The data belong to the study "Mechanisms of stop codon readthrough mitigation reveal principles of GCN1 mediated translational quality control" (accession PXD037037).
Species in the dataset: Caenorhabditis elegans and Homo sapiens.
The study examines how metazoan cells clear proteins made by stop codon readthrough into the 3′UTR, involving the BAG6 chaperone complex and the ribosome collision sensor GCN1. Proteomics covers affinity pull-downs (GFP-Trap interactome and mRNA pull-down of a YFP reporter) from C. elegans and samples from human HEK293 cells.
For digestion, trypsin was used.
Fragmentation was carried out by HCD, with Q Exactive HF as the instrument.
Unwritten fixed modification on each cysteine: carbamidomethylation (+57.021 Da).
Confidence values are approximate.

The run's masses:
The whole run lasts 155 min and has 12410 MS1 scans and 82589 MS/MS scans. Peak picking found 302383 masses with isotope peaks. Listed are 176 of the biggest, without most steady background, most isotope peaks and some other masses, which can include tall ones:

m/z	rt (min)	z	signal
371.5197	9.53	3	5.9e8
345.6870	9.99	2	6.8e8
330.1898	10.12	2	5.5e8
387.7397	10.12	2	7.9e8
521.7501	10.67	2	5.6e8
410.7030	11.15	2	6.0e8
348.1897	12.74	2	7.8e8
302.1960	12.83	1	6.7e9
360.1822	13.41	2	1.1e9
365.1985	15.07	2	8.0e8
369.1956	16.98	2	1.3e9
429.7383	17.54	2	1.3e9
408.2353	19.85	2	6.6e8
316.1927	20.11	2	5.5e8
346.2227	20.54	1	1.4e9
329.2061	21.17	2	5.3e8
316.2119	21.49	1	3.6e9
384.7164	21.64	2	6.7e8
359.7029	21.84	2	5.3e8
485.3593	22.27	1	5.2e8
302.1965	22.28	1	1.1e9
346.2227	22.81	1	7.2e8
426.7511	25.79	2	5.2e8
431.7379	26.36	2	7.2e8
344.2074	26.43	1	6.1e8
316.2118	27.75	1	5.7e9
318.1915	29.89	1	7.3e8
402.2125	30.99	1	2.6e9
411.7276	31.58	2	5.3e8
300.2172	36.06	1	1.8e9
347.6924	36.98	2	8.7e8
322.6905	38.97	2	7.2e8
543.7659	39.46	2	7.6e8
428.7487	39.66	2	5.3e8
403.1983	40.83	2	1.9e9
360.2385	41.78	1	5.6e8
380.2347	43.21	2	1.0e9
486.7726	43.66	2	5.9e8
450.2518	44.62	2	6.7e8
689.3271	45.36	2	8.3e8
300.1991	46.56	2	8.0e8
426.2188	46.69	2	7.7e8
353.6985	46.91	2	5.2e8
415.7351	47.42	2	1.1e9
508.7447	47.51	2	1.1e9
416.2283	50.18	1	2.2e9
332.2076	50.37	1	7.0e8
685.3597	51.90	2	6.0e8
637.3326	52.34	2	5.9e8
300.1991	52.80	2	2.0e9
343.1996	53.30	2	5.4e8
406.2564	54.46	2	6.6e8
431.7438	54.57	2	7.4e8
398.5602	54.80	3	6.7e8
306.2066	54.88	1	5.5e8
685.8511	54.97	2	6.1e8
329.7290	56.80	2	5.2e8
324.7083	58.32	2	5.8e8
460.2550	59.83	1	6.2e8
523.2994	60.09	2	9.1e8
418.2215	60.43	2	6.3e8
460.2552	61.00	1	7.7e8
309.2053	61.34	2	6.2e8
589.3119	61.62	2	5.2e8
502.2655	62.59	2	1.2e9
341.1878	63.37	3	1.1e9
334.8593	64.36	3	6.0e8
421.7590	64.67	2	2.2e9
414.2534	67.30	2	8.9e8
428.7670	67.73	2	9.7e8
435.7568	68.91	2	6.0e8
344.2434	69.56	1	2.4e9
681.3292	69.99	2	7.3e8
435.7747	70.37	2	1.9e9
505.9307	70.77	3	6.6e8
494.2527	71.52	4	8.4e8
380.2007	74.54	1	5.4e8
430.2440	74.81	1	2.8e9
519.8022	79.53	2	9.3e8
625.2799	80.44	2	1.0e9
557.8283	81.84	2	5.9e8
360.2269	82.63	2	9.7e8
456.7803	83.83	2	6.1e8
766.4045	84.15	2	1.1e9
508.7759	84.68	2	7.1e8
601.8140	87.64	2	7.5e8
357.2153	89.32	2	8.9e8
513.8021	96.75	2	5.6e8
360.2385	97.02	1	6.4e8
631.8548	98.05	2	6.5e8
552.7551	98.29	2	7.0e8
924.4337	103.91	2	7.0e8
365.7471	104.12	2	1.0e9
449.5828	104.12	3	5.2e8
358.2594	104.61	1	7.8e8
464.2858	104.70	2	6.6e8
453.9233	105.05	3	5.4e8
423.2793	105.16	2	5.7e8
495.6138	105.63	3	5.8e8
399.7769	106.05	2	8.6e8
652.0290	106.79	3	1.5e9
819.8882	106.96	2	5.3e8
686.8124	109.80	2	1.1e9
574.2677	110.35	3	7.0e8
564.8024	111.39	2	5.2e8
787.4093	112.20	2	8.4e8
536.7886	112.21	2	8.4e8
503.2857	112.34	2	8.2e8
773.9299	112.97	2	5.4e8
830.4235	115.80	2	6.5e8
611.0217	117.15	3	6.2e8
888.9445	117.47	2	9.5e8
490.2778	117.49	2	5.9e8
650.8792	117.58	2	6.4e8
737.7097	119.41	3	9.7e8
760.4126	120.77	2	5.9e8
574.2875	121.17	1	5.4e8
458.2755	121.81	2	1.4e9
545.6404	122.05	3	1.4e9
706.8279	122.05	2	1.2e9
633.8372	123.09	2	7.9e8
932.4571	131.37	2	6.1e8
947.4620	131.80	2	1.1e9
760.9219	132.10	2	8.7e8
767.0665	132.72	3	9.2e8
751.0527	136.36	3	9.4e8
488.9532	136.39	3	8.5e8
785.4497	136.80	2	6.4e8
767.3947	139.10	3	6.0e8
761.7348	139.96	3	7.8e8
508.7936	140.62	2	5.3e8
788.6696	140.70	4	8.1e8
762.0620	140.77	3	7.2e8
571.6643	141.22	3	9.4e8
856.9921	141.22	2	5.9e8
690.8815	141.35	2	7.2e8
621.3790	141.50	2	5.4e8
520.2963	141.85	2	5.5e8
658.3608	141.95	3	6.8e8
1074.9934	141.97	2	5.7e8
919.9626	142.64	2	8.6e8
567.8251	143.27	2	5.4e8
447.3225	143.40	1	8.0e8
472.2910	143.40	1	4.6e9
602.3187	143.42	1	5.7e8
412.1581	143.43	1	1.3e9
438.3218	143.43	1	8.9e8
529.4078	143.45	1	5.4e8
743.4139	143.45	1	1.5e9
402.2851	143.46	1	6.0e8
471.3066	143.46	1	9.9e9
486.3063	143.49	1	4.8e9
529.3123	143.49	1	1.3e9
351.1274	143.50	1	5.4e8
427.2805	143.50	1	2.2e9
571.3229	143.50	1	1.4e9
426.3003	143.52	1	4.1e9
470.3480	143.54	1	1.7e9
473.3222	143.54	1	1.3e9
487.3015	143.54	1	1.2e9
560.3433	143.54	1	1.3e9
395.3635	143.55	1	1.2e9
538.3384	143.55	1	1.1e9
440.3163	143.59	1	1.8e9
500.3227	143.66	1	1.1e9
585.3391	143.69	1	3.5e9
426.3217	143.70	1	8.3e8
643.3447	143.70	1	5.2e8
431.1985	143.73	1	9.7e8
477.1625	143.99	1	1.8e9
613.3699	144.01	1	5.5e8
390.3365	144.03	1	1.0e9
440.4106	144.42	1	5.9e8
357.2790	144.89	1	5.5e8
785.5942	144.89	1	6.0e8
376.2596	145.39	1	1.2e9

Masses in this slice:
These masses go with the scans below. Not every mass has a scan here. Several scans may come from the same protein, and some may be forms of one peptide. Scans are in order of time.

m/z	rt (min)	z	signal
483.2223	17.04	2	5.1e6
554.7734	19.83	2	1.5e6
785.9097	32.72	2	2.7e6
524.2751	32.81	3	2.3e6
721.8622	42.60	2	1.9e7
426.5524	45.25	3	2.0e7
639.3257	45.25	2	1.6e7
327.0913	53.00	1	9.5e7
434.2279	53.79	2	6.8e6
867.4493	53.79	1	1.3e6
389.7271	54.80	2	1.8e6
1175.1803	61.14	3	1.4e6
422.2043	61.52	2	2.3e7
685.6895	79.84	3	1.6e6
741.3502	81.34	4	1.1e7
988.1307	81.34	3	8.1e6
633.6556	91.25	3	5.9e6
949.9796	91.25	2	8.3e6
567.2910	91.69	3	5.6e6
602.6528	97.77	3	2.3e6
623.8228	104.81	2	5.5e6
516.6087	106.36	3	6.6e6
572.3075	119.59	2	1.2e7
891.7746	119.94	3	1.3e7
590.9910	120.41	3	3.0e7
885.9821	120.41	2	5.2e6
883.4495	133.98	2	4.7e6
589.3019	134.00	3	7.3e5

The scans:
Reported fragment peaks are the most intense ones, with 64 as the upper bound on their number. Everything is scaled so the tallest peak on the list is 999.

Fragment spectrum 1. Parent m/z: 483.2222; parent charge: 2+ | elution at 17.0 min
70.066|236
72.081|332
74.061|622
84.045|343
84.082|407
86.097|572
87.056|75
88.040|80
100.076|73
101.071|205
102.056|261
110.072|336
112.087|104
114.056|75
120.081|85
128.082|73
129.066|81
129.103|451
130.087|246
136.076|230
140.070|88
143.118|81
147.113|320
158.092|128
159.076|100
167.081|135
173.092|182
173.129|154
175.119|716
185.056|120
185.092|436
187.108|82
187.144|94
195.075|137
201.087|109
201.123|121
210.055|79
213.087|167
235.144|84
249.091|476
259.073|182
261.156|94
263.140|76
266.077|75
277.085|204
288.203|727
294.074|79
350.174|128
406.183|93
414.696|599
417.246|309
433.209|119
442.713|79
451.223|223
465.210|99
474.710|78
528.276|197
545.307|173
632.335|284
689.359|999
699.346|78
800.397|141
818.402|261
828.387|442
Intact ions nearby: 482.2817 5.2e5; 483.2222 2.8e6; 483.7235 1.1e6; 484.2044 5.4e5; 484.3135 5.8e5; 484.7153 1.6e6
Candidate: M(ox)EGSQELR (0.99)
Identified fragments: 175.119: y1, 288.203: y2, 417.246: y3, 545.307: y4, 632.335: y5, 689.359: y6, 818.402: y7, 277.085: b2, 158.092: y1-NH3, 528.276: y4-NH3, 800.397: y7-H2O, 213.087: b2-CH4SO, 259.073: b2-H2O, 249.091: a2, 451.223: precursor-CH4SO++, 474.710: precursor-NH3++, 84.045: immonium E-H2O, 86.097: immonium L/I, 101.071: immonium Q, 102.056: immonium E, 112.087: immonium R-NH3

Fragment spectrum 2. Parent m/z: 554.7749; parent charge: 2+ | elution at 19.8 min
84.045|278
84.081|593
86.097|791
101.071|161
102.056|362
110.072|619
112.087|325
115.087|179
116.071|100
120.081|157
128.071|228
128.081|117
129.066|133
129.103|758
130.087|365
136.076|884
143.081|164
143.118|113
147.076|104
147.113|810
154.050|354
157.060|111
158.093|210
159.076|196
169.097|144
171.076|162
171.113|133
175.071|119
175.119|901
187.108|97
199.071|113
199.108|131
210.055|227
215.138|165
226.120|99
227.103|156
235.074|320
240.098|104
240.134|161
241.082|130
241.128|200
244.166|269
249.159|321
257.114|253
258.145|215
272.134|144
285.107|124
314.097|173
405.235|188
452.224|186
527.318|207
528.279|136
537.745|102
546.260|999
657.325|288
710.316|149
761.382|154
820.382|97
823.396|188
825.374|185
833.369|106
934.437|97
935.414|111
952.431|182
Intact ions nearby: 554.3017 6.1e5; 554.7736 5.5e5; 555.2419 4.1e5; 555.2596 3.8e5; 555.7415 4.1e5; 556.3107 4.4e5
Candidate: REIEEYNR (0.99)
Identified fragments: 175.119: y1, 452.224: y3, 710.316: y5, 823.396: y6, 952.431: y7, 528.279: b4, 657.325: b5, 820.382: b6, 934.437: b7, 158.093: y1-NH3, 272.134: y2-NH3, 935.414: y7-NH3, 546.260: precursor-NH3++, 84.045: immonium E-H2O, 86.097: immonium L/I, 102.056: immonium E, 112.087: immonium R-NH3, 136.076: immonium Y

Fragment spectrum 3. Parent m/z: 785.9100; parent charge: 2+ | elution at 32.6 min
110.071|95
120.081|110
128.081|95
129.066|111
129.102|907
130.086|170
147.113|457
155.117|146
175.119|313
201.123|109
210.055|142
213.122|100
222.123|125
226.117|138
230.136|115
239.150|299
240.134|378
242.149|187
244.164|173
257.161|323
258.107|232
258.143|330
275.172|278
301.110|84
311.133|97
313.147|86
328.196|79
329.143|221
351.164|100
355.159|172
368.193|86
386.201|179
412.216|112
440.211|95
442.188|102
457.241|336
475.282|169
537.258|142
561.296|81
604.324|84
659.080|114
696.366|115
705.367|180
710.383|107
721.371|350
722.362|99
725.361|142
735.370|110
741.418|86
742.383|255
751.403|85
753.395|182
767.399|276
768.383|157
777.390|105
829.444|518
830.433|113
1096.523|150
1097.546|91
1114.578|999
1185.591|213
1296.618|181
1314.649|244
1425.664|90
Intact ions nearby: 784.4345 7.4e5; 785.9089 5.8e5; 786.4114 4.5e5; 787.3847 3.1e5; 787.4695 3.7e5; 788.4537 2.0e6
Candidate: KQEAPSTPQESIQK (0.99)
Identified fragments: 147.113: y1, 275.172: y2, 475.282: y4, 604.324: y5, 829.444: y7, 1114.578: y10, 1185.591: y11, 1314.649: y12, 257.161: b2, 386.201: b3, 457.241: b4, 742.383: b7, 1096.523: b10, 1296.618: b12, 129.102: y1-H2O, 130.086: y1-NH3, 258.143: y2-NH3, 1097.546: y10-NH3, 1425.664: y13-NH3, 239.150: b2-H2O, 240.134: b2-NH3, 368.193: b3-H2O, 440.211: b4-NH3, 537.258: b5-NH3, 777.390: precursor-NH3++, 201.123: SI internal, 226.117: PQ internal, 242.149: IQ internal, 258.107: QE internal, 311.133: QEA-H2O internal, 329.143: QEA internal, 355.159: PQE internal

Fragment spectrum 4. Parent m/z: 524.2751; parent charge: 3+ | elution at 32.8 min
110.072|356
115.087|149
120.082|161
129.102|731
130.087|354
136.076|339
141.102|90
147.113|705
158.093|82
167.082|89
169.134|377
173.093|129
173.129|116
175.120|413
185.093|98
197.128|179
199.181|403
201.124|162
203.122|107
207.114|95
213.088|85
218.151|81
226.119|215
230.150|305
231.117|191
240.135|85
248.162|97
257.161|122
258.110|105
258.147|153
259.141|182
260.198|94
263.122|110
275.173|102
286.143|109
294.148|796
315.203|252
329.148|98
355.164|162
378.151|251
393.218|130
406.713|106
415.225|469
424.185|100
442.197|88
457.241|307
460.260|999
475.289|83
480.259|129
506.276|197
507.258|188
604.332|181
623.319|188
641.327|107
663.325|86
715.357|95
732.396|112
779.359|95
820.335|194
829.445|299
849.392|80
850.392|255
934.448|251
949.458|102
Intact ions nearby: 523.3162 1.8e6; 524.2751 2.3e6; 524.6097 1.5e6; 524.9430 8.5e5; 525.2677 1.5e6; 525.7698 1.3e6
The same neutral mass as scan 3, in a different charge state and at about the same time. Recurring here: that scan's b2, b4, y1, y2, y4, y5 and y7.
Candidate: KQEAPSTPQESIQK (0.99)
Identified fragments: 147.113: y1, 275.173: y2, 475.289: y4, 604.332: y5, 732.396: y6, 829.445: y7, 415.225: y7++, 257.161: b2, 457.241: b4, 641.327: b6, 129.102: y1-H2O, 130.087: y1-NH3, 258.147: y2-NH3, 715.357: y6-NH3, 406.713: y7-NH3++, 240.135: b2-NH3, 185.093: b3-NH3++, 623.319: b6-H2O, 329.148: QEA internal, 355.164: PQE internal, 442.197: PQES internal

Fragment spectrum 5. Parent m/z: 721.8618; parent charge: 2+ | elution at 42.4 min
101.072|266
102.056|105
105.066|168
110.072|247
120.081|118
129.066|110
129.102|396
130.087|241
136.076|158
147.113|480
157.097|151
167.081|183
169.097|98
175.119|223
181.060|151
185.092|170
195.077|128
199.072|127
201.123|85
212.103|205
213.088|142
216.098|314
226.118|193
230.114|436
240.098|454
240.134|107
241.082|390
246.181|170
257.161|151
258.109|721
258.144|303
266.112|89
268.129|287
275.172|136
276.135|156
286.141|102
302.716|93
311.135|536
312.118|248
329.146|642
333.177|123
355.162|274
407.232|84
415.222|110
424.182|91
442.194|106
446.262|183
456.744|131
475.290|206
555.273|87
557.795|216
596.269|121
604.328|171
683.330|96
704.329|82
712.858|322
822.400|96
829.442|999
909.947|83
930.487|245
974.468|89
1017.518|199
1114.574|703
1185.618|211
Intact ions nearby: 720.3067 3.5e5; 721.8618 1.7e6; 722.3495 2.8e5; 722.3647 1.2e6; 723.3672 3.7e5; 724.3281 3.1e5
Compared with scan 4, this peptide measures about 128.09 Da lighter. The peaks in common include that scan's y1, y2, y4, y5, y7 and y7++. Moved by the same mass: that scan's b4 to 329.146 (b3 here).
Candidate: QEAPSTPQESIQK (0.99)
Identified fragments: 147.113: y1, 275.172: y2, 475.290: y4, 604.328: y5, 829.442: y7, 415.222: y7++, 930.487: y8, 1017.518: y9, 1114.574: y10, 557.795: y10++, 1185.618: y11, 258.109: b2, 329.146: b3, 129.102: y1-H2O, 130.087: y1-NH3, 257.161: y2-H2O, 258.144: y2-NH3, 456.744: y8-H2O++, 240.098: b2-H2O, 241.082: b2-NH3, 311.135: b3-H2O, 312.118: b3-NH3, 596.269: b6-H2O, 101.072: a1, 230.114: a2, 712.858: precursor-H2O++, 157.097: PS-CO internal, 167.081: PS-H2O internal, 169.097: AP internal, 185.092: PS internal, 201.123: SI internal, 226.118: PQ internal, 268.129: PST-H2O internal, 286.141: PST internal, 355.162: PQE internal, 442.194: PQES internal, 102.056: immonium E

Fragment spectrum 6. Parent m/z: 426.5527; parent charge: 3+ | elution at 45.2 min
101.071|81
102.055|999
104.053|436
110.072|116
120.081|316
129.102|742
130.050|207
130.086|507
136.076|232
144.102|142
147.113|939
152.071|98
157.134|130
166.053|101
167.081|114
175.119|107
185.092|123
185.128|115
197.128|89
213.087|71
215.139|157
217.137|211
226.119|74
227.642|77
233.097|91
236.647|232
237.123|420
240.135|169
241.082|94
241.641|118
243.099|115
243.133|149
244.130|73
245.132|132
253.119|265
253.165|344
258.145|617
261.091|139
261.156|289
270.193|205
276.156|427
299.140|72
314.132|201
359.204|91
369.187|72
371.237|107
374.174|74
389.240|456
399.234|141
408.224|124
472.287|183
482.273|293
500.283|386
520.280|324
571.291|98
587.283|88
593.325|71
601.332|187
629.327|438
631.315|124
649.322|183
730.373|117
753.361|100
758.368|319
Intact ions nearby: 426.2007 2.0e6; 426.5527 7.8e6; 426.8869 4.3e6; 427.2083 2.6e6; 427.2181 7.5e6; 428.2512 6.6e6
Candidate: LRETEEMLEK (0.99)
Identified fragments: 147.113: y1, 276.156: y2, 389.240: y3, 520.280: y4, 649.322: y5, 270.193: b2, 399.234: b3, 500.283: b4, 629.327: b5, 758.368: b6, 129.102: y1-H2O, 130.086: y1-NH3, 258.145: y2-H2O, 631.315: y5-H2O, 253.165: b2-NH3, 482.273: b4-H2O, 241.641: b4-H2O++, 371.237: a3, 472.287: a4, 601.332: a5, 730.373: a6, 215.139: LE-CO internal, 217.137: ML-CO internal, 233.097: EM-CO internal, 243.133: LE internal, 245.132: ML internal, 261.091: EM internal, 374.174: EML internal, 102.055: immonium E, 104.053: immonium M

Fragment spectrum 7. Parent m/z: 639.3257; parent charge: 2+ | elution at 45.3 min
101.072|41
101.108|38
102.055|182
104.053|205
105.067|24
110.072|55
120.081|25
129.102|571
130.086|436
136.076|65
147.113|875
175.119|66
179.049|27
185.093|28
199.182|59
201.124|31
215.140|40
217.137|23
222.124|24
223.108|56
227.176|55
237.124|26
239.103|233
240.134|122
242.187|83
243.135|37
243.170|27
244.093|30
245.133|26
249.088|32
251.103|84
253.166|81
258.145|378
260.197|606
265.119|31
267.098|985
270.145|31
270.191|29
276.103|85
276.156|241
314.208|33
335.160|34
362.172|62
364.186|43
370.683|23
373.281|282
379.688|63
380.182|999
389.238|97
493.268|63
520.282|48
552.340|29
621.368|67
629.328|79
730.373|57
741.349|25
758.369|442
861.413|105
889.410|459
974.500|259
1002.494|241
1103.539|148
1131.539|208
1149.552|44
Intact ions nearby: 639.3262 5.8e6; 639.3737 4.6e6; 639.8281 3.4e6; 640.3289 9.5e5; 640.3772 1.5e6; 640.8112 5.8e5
Same neutral mass as scan 6, at another charge and at about the same time. Recurring here: that scan's b2, b5, b6, y1, y2, y3 and y4.
Candidate: LRETEEMLEK (0.99)
Identified fragments: 147.113: y1, 276.156: y2, 389.238: y3, 520.282: y4, 270.191: b2, 629.328: b5, 758.369: b6, 379.688: b6++, 889.410: b7, 1002.494: b8, 1131.539: b9, 129.102: y1-H2O, 130.086: y1-NH3, 258.145: y2-H2O, 253.166: b2-NH3, 741.349: b6-NH3, 370.683: b6-H2O++, 730.373: a6, 861.413: a7, 974.500: a8, 1103.539: a9, 215.140: LE-CO internal, 217.137: ML-CO internal, 243.135: LE internal, 245.133: ML internal, 101.108: immonium K, 102.055: immonium E, 104.053: immonium M

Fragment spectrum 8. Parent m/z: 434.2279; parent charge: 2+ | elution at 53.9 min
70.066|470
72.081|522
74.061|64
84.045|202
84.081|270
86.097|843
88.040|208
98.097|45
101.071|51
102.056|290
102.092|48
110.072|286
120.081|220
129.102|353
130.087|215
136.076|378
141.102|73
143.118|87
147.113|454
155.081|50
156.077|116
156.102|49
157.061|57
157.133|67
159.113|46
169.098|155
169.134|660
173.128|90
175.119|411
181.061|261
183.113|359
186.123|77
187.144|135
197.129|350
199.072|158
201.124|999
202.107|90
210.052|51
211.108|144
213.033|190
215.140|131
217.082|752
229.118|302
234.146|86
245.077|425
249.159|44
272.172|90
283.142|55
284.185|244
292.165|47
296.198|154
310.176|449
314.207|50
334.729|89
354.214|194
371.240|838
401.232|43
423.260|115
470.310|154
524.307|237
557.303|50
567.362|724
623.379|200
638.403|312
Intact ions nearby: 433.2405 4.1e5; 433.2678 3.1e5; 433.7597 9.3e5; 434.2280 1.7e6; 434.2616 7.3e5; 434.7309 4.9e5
Candidate: DEVTLYK (0.85)
Identified fragments: 147.113: y1, 310.176: y2, 423.260: y3, 524.307: y4, 623.379: y5, 245.077: b2, 129.102: y1-H2O, 130.087: y1-NH3, 292.165: y2-H2O, 88.040: a1, 217.082: a2, 296.198: VTL-H2O internal, 314.207: VTL internal, 72.081: immonium V, 74.061: immonium T, 84.045: immonium E-H2O, 84.081: immonium K-NH3, 86.097: immonium L/I, 102.056: immonium E, 136.076: immonium Y
Further peaks fit a co-eluting peptide: EVAPVPVR, 2+, precursor 433.76. Ions: 175.119: y1, 229.118: b2, 371.240: y3, 470.310: y4, 567.362: y5, 638.403: y6

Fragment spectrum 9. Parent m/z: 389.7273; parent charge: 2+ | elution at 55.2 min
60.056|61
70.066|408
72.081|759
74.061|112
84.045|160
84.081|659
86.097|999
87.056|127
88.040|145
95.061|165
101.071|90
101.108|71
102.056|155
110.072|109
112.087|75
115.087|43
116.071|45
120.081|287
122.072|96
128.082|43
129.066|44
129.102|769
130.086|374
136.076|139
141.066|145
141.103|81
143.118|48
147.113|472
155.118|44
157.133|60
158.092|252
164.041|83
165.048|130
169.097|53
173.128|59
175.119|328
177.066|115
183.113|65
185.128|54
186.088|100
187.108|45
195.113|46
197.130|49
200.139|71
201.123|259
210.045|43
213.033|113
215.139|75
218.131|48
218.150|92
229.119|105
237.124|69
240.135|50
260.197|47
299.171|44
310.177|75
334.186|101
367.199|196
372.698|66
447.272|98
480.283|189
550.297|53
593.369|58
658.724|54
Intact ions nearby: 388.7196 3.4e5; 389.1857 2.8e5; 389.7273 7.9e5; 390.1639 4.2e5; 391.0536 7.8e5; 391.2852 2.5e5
Candidate: NALLGYK (0.99)
Identified fragments: 147.113: y1, 310.177: y2, 367.199: y3, 480.283: y4, 593.369: y5, 186.088: b2, 299.171: b3, 129.102: y1-H2O, 130.086: y1-NH3, 87.056: a1, 158.092: a2, 84.081: immonium K-NH3, 86.097: immonium L/I, 101.108: immonium K, 136.076: immonium Y

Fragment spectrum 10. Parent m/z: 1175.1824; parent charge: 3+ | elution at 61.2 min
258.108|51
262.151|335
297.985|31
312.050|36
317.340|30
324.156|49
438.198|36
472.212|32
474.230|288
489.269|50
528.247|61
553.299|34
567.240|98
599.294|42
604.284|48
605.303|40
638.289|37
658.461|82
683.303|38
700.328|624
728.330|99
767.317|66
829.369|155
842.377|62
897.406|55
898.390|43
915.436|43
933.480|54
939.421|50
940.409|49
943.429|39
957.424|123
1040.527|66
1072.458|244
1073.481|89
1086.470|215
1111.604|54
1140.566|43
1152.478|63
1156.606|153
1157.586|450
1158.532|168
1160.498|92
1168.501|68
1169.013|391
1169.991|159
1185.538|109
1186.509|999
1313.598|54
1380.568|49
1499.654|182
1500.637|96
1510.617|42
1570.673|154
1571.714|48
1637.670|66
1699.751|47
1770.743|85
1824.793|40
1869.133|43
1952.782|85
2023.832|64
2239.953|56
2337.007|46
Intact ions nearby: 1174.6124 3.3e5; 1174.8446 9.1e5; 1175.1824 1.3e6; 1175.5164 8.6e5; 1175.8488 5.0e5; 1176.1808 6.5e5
Candidate: RGGQEAENTENPPENEAEAGEQVEQEPEPDSR with an M+1 precursor (0.99)
Identified fragments: 262.151: y2, 474.230: y4, 700.328: y6, 829.369: y7, 957.424: y8, 1086.470: y9, 1185.538: y10, 1313.598: y11, 1499.654: y13, 1570.673: y14, 1699.751: y15, 1770.743: y16, 2239.953: y20, 2337.007: y21, 1169.013: y21++, 528.247: b5, 599.294: b6, 728.330: b7, 842.377: b8, 943.429: b9, 472.212: b9++, 1072.458: b10, 1186.509: b11, 2023.832: b19, 683.303: y6-NH3, 939.421: y8-H2O, 940.409: y8-NH3, 1168.501: b11-H2O, 1160.498: b22-H2O++, 258.108: QE internal, 324.156: PPE internal, 438.198: ENPP internal, 567.240: PPENE internal

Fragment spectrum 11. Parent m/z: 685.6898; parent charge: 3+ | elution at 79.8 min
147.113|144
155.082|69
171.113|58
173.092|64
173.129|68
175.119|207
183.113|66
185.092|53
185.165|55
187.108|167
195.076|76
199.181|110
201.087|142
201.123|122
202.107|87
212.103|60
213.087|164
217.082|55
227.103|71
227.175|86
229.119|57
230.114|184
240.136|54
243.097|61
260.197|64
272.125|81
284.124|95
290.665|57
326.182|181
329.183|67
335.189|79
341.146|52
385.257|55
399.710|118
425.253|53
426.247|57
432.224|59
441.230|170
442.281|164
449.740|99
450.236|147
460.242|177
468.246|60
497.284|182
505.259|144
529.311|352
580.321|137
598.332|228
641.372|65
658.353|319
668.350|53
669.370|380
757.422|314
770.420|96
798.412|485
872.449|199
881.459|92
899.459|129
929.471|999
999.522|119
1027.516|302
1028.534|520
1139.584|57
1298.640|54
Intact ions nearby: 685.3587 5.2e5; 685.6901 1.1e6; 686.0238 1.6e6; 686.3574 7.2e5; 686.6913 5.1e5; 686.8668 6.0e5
Candidate: RTPAATAETQVGDVESGPLR (0.99)
Identified fragments: 175.119: y1, 385.257: y3, 442.281: y4, 529.311: y5, 658.353: y6, 757.422: y7, 872.449: y8, 929.471: y9, 1028.534: y10, 426.247: b4, 497.284: b5, 598.332: b6, 669.370: b7, 335.189: b7++, 798.412: b8, 399.710: b8++, 899.459: b9, 450.236: b9++, 1027.516: b10, 1298.640: b13, 425.253: y4-NH3, 580.321: b6-H2O, 290.665: b6-H2O++, 326.182: b7-H2O++, 441.230: b9-H2O++, 505.259: b10-H2O++, 641.372: a7, 770.420: a8, 999.522: a10, 155.082: GP internal, 173.092: AT internal, 201.087: AE internal, 201.123: VE-CO internal, 212.103: TQ-H2O internal, 217.082: ES internal, 229.119: VE internal, 230.114: TQ internal, 240.136: PAA internal, 272.125: VGD internal, 329.183: TQV internal

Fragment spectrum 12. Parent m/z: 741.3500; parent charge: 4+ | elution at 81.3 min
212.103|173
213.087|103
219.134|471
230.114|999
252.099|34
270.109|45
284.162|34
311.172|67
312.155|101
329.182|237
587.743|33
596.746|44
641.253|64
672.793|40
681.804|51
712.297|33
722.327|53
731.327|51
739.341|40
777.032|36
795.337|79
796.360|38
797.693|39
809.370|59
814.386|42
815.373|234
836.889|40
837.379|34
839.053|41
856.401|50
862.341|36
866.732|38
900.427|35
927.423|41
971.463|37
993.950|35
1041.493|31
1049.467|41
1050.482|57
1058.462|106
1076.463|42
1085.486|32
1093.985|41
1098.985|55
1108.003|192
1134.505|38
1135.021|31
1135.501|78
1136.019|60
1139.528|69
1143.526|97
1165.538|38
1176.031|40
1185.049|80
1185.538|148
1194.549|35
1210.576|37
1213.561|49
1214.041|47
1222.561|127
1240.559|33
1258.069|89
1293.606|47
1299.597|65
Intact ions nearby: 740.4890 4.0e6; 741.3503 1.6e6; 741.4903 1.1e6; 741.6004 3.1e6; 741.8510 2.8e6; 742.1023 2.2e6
Candidate: TQVEDEDHHTIGVQTIHGTTEDATQTV (0.90)
Identified fragments: 219.134: y2, 230.114: b2, 329.182: b3, 596.746: b10++, 681.804: b12++, 731.327: b13++, 777.032: b21+++, 1222.561: b22++, 815.373: b22+++, 1258.069: b23++, 839.053: b23+++, 212.103: b2-H2O, 213.087: b2-NH3, 311.172: b3-H2O, 312.155: b3-NH3, 587.743: b10-H2O++, 672.793: b12-H2O++, 722.327: b13-H2O++, 836.889: b15-H2O++, 837.379: b15-NH3++, 1041.493: b19-NH3++, 1213.561: b22-H2O++, 1214.041: b22-NH3++, 1299.597: b24-H2O++

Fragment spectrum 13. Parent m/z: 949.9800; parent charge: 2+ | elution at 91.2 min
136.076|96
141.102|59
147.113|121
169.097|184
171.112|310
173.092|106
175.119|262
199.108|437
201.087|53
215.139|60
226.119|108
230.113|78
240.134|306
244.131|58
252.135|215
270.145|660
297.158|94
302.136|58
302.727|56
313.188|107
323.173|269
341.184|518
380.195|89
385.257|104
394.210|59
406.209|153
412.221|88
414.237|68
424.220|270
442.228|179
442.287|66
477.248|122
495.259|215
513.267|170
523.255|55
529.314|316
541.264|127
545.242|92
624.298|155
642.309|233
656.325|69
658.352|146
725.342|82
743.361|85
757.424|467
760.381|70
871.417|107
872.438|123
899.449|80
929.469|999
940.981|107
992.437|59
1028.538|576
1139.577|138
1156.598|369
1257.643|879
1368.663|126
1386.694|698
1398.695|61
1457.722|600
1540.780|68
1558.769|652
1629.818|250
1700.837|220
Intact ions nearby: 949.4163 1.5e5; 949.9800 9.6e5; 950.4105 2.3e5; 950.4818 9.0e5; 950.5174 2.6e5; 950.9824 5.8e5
Relative to scan 11, this peptide measures about 156.10 Da lighter. The peaks in common include that scan's y1, y3, y5, y6, y7, y8, y9 and y10. Shifted by that mass: that scan's b4 to 270.145 (b3 here), b5 to 341.184 (b4 here), b6 to 442.228 (b5 here), b7 to 513.267 (b6 here), b8 to 642.309 (b7 here).
Candidate: TPAATAETQVGDVESGPLR (0.99)
Identified fragments: 175.119: y1, 385.257: y3, 529.314: y5, 658.352: y6, 757.424: y7, 872.438: y8, 929.469: y9, 1028.538: y10, 1156.598: y11, 1257.643: y12, 1386.694: y13, 1457.722: y14, 1558.769: y15, 1629.818: y16, 1700.837: y17, 899.449: y18++, 199.108: b2, 270.145: b3, 341.184: b4, 442.228: b5, 513.267: b6, 642.309: b7, 743.361: b8, 871.417: b9, 1139.577: y11-NH3, 1368.663: y13-H2O, 252.135: b3-H2O, 323.173: b4-H2O, 424.220: b5-H2O, 495.259: b6-H2O, 624.298: b7-H2O, 725.342: b8-H2O, 171.112: a2, 313.188: a4, 414.237: a5, 940.981: precursor-H2O++, 141.102: PA-CO internal, 169.097: PA internal, 173.092: AT internal, 201.087: AE internal, 226.119: AAT-H2O internal, 230.113: TQ internal, 240.134: PAA internal, 244.131: AAT internal, 302.136: TAE internal, 412.221: PAATA internal, 541.264: PAATAE internal

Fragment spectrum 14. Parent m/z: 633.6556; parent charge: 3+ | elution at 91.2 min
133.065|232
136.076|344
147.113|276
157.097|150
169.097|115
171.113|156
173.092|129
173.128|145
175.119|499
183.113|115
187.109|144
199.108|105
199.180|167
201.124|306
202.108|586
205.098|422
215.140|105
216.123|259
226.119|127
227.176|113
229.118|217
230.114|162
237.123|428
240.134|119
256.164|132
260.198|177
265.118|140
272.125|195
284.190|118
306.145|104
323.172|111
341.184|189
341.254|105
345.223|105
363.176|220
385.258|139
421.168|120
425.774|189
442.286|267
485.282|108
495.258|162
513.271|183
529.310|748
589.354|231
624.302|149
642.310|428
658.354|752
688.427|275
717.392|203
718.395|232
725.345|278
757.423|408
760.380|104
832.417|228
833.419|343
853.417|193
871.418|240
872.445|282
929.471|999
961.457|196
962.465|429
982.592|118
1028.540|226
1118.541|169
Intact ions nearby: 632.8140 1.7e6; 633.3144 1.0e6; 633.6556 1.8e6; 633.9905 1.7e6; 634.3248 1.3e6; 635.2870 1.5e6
The same neutral mass as scan 13, at another charge and at about the same time. Shared peaks include that scan's y1, y3, y5, y6, y7, y8, y9 and y10.
Candidate: TPAATAETQVGDVESGPLR (0.99)
Identified fragments: 175.119: y1, 385.258: y3, 529.310: y5, 658.354: y6, 757.423: y7, 872.445: y8, 929.471: y9, 1028.540: y10, 199.108: b2, 341.184: b4, 513.271: b6, 642.310: b7, 871.418: b9, 323.172: b4-H2O, 495.258: b6-H2O, 624.302: b7-H2O, 725.345: b8-H2O, 171.113: a2, 157.097: VG internal, 169.097: PA internal, 173.092: AT internal, 201.124: VE-CO internal, 229.118: VE internal, 230.114: TQ internal, 240.134: PAA internal, 272.125: VGD internal

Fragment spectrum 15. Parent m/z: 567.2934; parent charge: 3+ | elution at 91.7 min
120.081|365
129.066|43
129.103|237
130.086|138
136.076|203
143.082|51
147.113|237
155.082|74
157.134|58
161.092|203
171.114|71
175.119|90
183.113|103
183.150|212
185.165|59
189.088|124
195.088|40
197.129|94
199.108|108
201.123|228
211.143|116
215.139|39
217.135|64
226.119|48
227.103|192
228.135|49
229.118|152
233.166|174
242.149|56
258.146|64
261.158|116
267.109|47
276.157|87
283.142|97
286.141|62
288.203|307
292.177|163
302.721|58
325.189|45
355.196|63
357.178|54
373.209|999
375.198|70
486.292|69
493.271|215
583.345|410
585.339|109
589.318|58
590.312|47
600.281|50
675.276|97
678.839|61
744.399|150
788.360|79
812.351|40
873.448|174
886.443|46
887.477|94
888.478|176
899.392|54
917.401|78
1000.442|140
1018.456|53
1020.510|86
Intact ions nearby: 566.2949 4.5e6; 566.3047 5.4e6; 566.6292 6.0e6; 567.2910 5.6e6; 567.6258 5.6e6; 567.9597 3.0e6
Candidate: TSYGHELETVPLPEK (0.99)
Identified fragments: 147.113: y1, 276.157: y2, 373.209: y3, 486.292: y4, 583.345: y5, 292.177: y5++, 189.088: b2, 675.276: b6, 788.360: b7, 917.401: b8, 1018.456: b9, 129.103: y1-H2O, 130.086: y1-NH3, 258.146: y2-H2O, 355.196: y3-H2O, 899.392: b8-H2O, 1000.442: b9-H2O, 161.092: a2, 183.113: TV-H2O internal, 183.150: PL-CO internal, 195.088: GH internal, 197.129: VP internal, 199.108: PE-CO internal, 201.123: TV internal, 211.143: PL internal, 227.103: PE internal, 267.109: HE internal, 136.076: immonium Y

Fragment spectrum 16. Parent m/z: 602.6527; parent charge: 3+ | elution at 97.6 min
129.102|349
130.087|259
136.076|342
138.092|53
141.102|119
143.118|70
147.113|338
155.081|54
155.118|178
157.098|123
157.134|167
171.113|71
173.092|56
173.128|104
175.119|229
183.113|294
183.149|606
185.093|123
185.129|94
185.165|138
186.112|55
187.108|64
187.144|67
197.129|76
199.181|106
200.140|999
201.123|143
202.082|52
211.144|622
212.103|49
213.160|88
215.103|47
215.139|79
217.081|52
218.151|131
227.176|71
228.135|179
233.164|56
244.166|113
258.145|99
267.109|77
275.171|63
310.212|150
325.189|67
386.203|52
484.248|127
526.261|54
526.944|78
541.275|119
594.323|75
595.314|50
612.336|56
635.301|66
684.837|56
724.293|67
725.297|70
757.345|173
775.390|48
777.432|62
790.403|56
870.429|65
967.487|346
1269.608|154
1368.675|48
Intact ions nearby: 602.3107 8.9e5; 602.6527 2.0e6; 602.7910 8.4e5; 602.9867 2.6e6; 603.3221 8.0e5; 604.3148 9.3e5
Candidate: NLPLVSNTPLSEHEQK (0.99)
Identified fragments: 147.113: y1, 275.171: y2, 138.092: y2++, 541.275: y4, 757.345: y6, 870.429: y7, 967.487: y8, 484.248: y8++, 1269.608: y11, 635.301: y11++, 1368.675: y12, 684.837: y12++, 526.944: y14+++, 228.135: b2, 325.189: b3, 129.102: y1-H2O, 130.087: y1-NH3, 258.145: y2-NH3, 386.203: y3-H2O, 526.261: y9-NH3++, 200.140: a2, 310.212: PLV internal, 612.336: PLVSNT internal

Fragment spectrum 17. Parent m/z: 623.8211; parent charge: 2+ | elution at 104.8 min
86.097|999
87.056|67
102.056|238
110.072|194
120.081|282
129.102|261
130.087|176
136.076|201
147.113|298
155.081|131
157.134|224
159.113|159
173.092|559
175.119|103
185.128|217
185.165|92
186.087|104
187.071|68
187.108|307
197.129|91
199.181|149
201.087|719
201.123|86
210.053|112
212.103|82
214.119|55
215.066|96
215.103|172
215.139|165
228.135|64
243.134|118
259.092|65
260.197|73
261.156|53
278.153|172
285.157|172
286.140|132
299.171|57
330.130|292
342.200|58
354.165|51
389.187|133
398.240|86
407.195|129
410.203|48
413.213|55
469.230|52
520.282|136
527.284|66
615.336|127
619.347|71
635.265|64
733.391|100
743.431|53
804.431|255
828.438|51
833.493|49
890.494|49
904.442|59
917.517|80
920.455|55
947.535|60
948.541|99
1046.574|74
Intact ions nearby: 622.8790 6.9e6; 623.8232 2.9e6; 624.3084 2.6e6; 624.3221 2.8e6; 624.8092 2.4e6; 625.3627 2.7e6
Candidate: AEEIANVIEMK (0.99)
Identified fragments: 147.113: y1, 278.153: y2, 407.195: y3, 520.282: y4, 619.347: y5, 733.391: y6, 804.431: y7, 917.517: y8, 201.087: b2, 330.130: b3, 129.102: y1-H2O, 130.087: y1-NH3, 389.187: y3-H2O, 173.092: a2, 157.134: IA-CO internal, 185.128: IA internal, 186.087: AN internal, 214.119: NV internal, 215.139: EI-CO internal, 243.134: EI internal, 259.092: EE internal, 285.157: ANV internal, 299.171: IAN internal, 342.200: VIE internal, 398.240: IANV internal, 86.097: immonium L/I, 87.056: immonium N, 102.056: immonium E

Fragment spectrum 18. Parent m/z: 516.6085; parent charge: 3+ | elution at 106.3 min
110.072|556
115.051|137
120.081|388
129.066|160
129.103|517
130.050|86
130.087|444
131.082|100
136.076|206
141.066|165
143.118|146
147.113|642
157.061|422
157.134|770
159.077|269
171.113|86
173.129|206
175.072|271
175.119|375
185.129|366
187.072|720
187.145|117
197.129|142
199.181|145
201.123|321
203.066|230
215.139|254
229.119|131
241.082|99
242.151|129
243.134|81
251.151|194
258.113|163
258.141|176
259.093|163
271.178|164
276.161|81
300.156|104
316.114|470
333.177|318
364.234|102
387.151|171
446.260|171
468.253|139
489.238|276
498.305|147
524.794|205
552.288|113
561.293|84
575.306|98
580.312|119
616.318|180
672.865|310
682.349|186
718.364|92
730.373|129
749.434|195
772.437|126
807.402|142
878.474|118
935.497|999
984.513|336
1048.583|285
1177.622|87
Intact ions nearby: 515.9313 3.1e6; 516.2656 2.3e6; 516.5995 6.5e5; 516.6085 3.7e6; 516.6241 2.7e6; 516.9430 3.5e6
Candidate: LAGEEIGEFIRGEK (0.98)
Identified fragments: 147.113: y1, 333.177: y3, 749.434: y6, 878.474: y7, 935.497: y8, 468.253: y8++, 1048.583: y9, 524.794: y9++, 1177.622: y10, 682.349: y12++, 185.129: b2, 242.151: b3, 129.103: y1-H2O, 130.087: y1-NH3, 580.312: y10-H2O++, 157.134: a2, 300.156: EIG internal, 316.114: GEE internal, 387.151: AGEE internal, 120.081: immonium F

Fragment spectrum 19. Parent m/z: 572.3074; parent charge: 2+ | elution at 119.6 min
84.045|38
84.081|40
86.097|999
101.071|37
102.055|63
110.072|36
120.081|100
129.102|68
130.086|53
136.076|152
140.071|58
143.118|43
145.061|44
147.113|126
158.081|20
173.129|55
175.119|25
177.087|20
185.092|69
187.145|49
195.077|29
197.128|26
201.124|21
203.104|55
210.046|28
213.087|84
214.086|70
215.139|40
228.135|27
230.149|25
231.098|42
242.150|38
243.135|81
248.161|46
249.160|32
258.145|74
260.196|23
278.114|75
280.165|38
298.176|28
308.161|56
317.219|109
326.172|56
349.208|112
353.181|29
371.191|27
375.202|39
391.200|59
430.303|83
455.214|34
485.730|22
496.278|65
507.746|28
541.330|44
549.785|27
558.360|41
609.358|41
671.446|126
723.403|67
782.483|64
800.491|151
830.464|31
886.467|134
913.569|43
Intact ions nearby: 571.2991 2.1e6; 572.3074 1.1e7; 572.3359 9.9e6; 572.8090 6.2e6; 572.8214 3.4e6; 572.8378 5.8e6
Candidate: SGIYNLFTTK (0.99)
Identified fragments: 147.113: y1, 248.161: y2, 349.208: y3, 496.278: y4, 609.358: y5, 723.403: y6, 886.467: y7, 145.061: b2, 258.145: b3, 129.102: y1-H2O, 130.086: y1-NH3, 230.149: a3, 185.092: TT-H2O internal, 203.104: TT internal, 228.135: NL internal, 278.114: YN internal, 375.202: NLF internal, 391.200: IYN internal, 84.081: immonium K-NH3, 86.097: immonium L/I, 120.081: immonium F, 136.076: immonium Y
Further peaks fit a co-eluting peptide: ETIELQIGLK, 2+, precursor 572.34. Ions: 231.098: b2, 260.196: y2, 317.219: y3, 430.303: y4, 558.360: y5, 671.446: y6, 800.491: y7, 913.569: y8

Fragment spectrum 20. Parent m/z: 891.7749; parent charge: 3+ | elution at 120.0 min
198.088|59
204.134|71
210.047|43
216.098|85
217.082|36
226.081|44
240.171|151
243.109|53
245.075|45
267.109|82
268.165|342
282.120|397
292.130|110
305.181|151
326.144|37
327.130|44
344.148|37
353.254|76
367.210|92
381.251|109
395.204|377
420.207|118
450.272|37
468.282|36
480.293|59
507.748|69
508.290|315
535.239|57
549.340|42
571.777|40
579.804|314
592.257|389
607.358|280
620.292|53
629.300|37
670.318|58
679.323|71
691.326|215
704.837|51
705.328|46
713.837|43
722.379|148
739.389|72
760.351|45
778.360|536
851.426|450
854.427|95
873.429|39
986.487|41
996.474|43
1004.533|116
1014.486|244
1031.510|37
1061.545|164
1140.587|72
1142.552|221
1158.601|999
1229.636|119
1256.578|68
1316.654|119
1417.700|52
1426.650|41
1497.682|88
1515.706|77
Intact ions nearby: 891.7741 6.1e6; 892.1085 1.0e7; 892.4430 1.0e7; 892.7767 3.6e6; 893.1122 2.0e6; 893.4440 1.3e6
Candidate: SGHIIVDEYQNTSAPGILSVGDDTGK (0.99)
Identified fragments: 204.134: y2, 305.181: y3, 420.207: y4, 535.239: y5, 592.257: y6, 691.326: y7, 778.360: y8, 1004.533: y10, 1061.545: y11, 1158.601: y12, 579.804: y12++, 1229.636: y13, 1316.654: y14, 1417.700: y15, 282.120: b3, 395.204: b4, 508.290: b5, 607.358: b6, 722.379: b7, 851.426: b8, 1014.486: b9, 507.748: b9++, 1142.552: b10, 571.777: b10++, 1256.578: b11, 679.323: b12++, 1515.706: b14, 760.351: y8-H2O, 873.429: y9-H2O, 1140.587: y12-H2O, 996.474: b9-H2O, 620.292: b11-NH3++, 670.318: b12-H2O++, 1426.650: b13-H2O, 713.837: b13-H2O++, 1497.682: b14-H2O, 367.210: a4, 480.293: a5, 198.088: NT-H2O internal, 216.098: NT internal, 217.082: DT internal, 243.109: QN internal, 245.075: DE internal, 268.165: PGI internal, 292.130: YQ internal, 344.148: VDE internal, 381.251: PGIL internal, 468.282: PGILS internal

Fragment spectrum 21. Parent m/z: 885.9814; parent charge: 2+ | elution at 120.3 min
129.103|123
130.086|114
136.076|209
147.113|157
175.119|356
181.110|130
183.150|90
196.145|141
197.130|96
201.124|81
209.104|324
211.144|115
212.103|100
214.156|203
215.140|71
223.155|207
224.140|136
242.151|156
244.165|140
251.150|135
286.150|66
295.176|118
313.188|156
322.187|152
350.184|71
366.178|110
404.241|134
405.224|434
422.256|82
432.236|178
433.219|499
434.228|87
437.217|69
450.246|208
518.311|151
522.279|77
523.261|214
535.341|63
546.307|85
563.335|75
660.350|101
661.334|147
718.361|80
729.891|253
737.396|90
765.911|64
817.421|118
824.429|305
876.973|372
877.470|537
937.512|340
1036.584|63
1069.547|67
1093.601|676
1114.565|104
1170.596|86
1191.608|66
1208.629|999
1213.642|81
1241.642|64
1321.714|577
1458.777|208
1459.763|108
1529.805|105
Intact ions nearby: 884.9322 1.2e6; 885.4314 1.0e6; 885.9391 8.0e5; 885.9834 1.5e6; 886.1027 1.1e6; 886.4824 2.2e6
Candidate: QLAHIDGVLSTIGYQR (0.99)
Identified fragments: 175.119: y1, 523.261: y4, 737.396: y6, 824.429: y7, 937.512: y8, 1036.584: y9, 1093.601: y10, 1208.629: y11, 1321.714: y12, 1458.777: y13, 729.891: y13++, 1529.805: y14, 242.151: b2, 313.188: b3, 450.246: b4, 563.335: b5, 286.150: y2-NH3, 1191.608: y11-NH3, 224.140: b2-H2O, 295.176: b3-H2O, 432.236: b4-H2O, 433.219: b4-NH3, 546.307: b5-NH3, 660.350: b6-H2O, 661.334: b6-NH3, 718.361: b7-NH3, 817.421: b8-NH3, 214.156: a2, 876.973: precursor-H2O++, 877.470: precursor-NH3++, 181.110: AH-CO internal, 197.130: TI-H2O internal, 201.124: LS internal, 209.104: AH internal, 215.140: TI internal, 223.155: HI-CO internal, 251.150: HI internal, 322.187: LAH internal, 366.178: HID internal, 437.217: AHID internal, 136.076: immonium Y

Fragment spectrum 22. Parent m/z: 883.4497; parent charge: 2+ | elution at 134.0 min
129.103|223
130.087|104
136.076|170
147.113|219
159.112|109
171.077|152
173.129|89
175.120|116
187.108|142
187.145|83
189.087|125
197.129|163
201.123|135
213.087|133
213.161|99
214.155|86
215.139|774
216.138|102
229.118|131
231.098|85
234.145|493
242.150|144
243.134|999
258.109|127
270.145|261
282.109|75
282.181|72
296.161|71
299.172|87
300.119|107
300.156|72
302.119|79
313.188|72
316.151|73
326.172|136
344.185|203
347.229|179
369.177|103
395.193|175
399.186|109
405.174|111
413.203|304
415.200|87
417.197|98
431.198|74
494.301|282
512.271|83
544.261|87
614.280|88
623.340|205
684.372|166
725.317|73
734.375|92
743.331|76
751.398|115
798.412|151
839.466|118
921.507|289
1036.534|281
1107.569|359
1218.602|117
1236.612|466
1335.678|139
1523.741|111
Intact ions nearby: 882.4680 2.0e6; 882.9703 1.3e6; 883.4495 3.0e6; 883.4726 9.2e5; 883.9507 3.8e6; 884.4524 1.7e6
Candidate: LETSVEADGLQEFISK (0.99)
Identified fragments: 147.113: y1, 234.145: y2, 347.229: y3, 494.301: y4, 623.340: y5, 751.398: y6, 921.507: y8, 1036.534: y9, 1107.569: y10, 1236.612: y11, 1335.678: y12, 243.134: b2, 344.185: b3, 129.103: y1-H2O, 130.087: y1-NH3, 216.138: y2-H2O, 734.375: y6-NH3, 1218.602: y11-H2O, 326.172: b3-H2O, 413.203: b4-H2O, 512.271: b5-H2O, 215.139: a2, 159.112: SV-CO internal, 171.077: TS-H2O internal, 173.129: IS-CO internal, 187.108: SV internal, 189.087: TS internal, 201.123: IS internal, 213.087: ET-H2O internal, 214.155: LQ-CO internal, 229.118: VE internal, 231.098: ET internal, 242.150: LQ internal, 258.109: QE internal, 299.172: GLQ internal, 300.156: VEA internal, 316.151: SVE internal, 405.174: QEF internal, 417.197: ETSV internal

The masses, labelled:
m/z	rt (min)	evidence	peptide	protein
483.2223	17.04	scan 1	M(ox)EGSQELR	sco-1
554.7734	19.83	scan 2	REIEEYNR	gyf-1
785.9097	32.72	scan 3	KQEAPSTPQESIQK	vps-32.1
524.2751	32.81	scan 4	KQEAPSTPQESIQK	vps-32.1
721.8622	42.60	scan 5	QEAPSTPQESIQK	vps-32.1
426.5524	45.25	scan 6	LRETEEMLEK	vps-32.1
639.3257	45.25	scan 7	LRETEEMLEK	vps-32.1
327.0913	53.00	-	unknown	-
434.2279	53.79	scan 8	DEVTLYK	gsr-1
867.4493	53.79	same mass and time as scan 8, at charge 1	DEVTLYK	gsr-1
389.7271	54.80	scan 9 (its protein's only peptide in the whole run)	NALLGYK	Non-structural maintenance of chromosomes element 4 (O45367) (rests on one peptide)
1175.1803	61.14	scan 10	RGGQEAENTENPPENEAEAGEQVEQEPEPDSR with an M+1 precursor	fld-1
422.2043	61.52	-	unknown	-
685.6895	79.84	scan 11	RTPAATAETQVGDVESGPLR	fld-1
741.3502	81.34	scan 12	TQVEDEDHHTIGVQTIHGTTEDATQTV	fld-1
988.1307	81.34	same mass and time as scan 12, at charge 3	TQVEDEDHHTIGVQTIHGTTEDATQTV	fld-1
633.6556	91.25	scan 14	TPAATAETQVGDVESGPLR	fld-1
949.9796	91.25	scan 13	TPAATAETQVGDVESGPLR	fld-1
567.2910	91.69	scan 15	TSYGHELETVPLPEK	pept-1
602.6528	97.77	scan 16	NLPLVSNTPLSEHEQK	gyf-1
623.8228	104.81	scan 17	AEEIANVIEMK	sco-1
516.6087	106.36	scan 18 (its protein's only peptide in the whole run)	LAGEEIGEFIRGEK	fath-1 (rests on one peptide)
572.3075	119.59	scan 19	SGIYNLFTTK	pept-1
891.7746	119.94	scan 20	SGHIIVDEYQNTSAPGILSVGDDTGK	gsr-1
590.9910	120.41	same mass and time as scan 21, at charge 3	QLAHIDGVLSTIGYQR	vps-32.1
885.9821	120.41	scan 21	QLAHIDGVLSTIGYQR	vps-32.1
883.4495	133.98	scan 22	LETSVEADGLQEFISK	maph-1.2
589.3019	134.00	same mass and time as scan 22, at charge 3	LETSVEADGLQEFISK	maph-1.2

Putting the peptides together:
- Scans 1 and 17: 2 peptides of Thioredoxin domain-containing protein (sco-1, Q17557). These scans cover residues 150-157 and 286-296 of its 312 residues.
- Scans 2 and 16: 2 peptides of GYF domain-containing protein gyf-1 (gyf-1, Q09237). These scans cover residues 108-123 and 671-678 of its 1106 residues.
- Scans 3, 4, 5, 6, 7 and 21: 4 peptides of Charged multivesicular body protein 4b (vps-32.1, Q18886). These scans cover residues 12-35 and 75-90 of its 221 residues.
- Scans 8 and 20: 2 peptides of Glutathione reductase, mitochondrial (gsr-1, Q93379). These scans cover residues 299-324 and 383-389 of its 473 residues.
- Scans 10, 11, 12, 13 and 14: 4 peptides of TLC domain-containing protein fld-1 (fld-1, G5EF48). These scans cover residues 63-94 and 304-350 of its 350 residues.
- Scans 15 and 19: 2 peptides of Peptide transporter family 1 (pept-1, Q21219). These scans cover residues 17-31 and 473-482 of its 835 residues.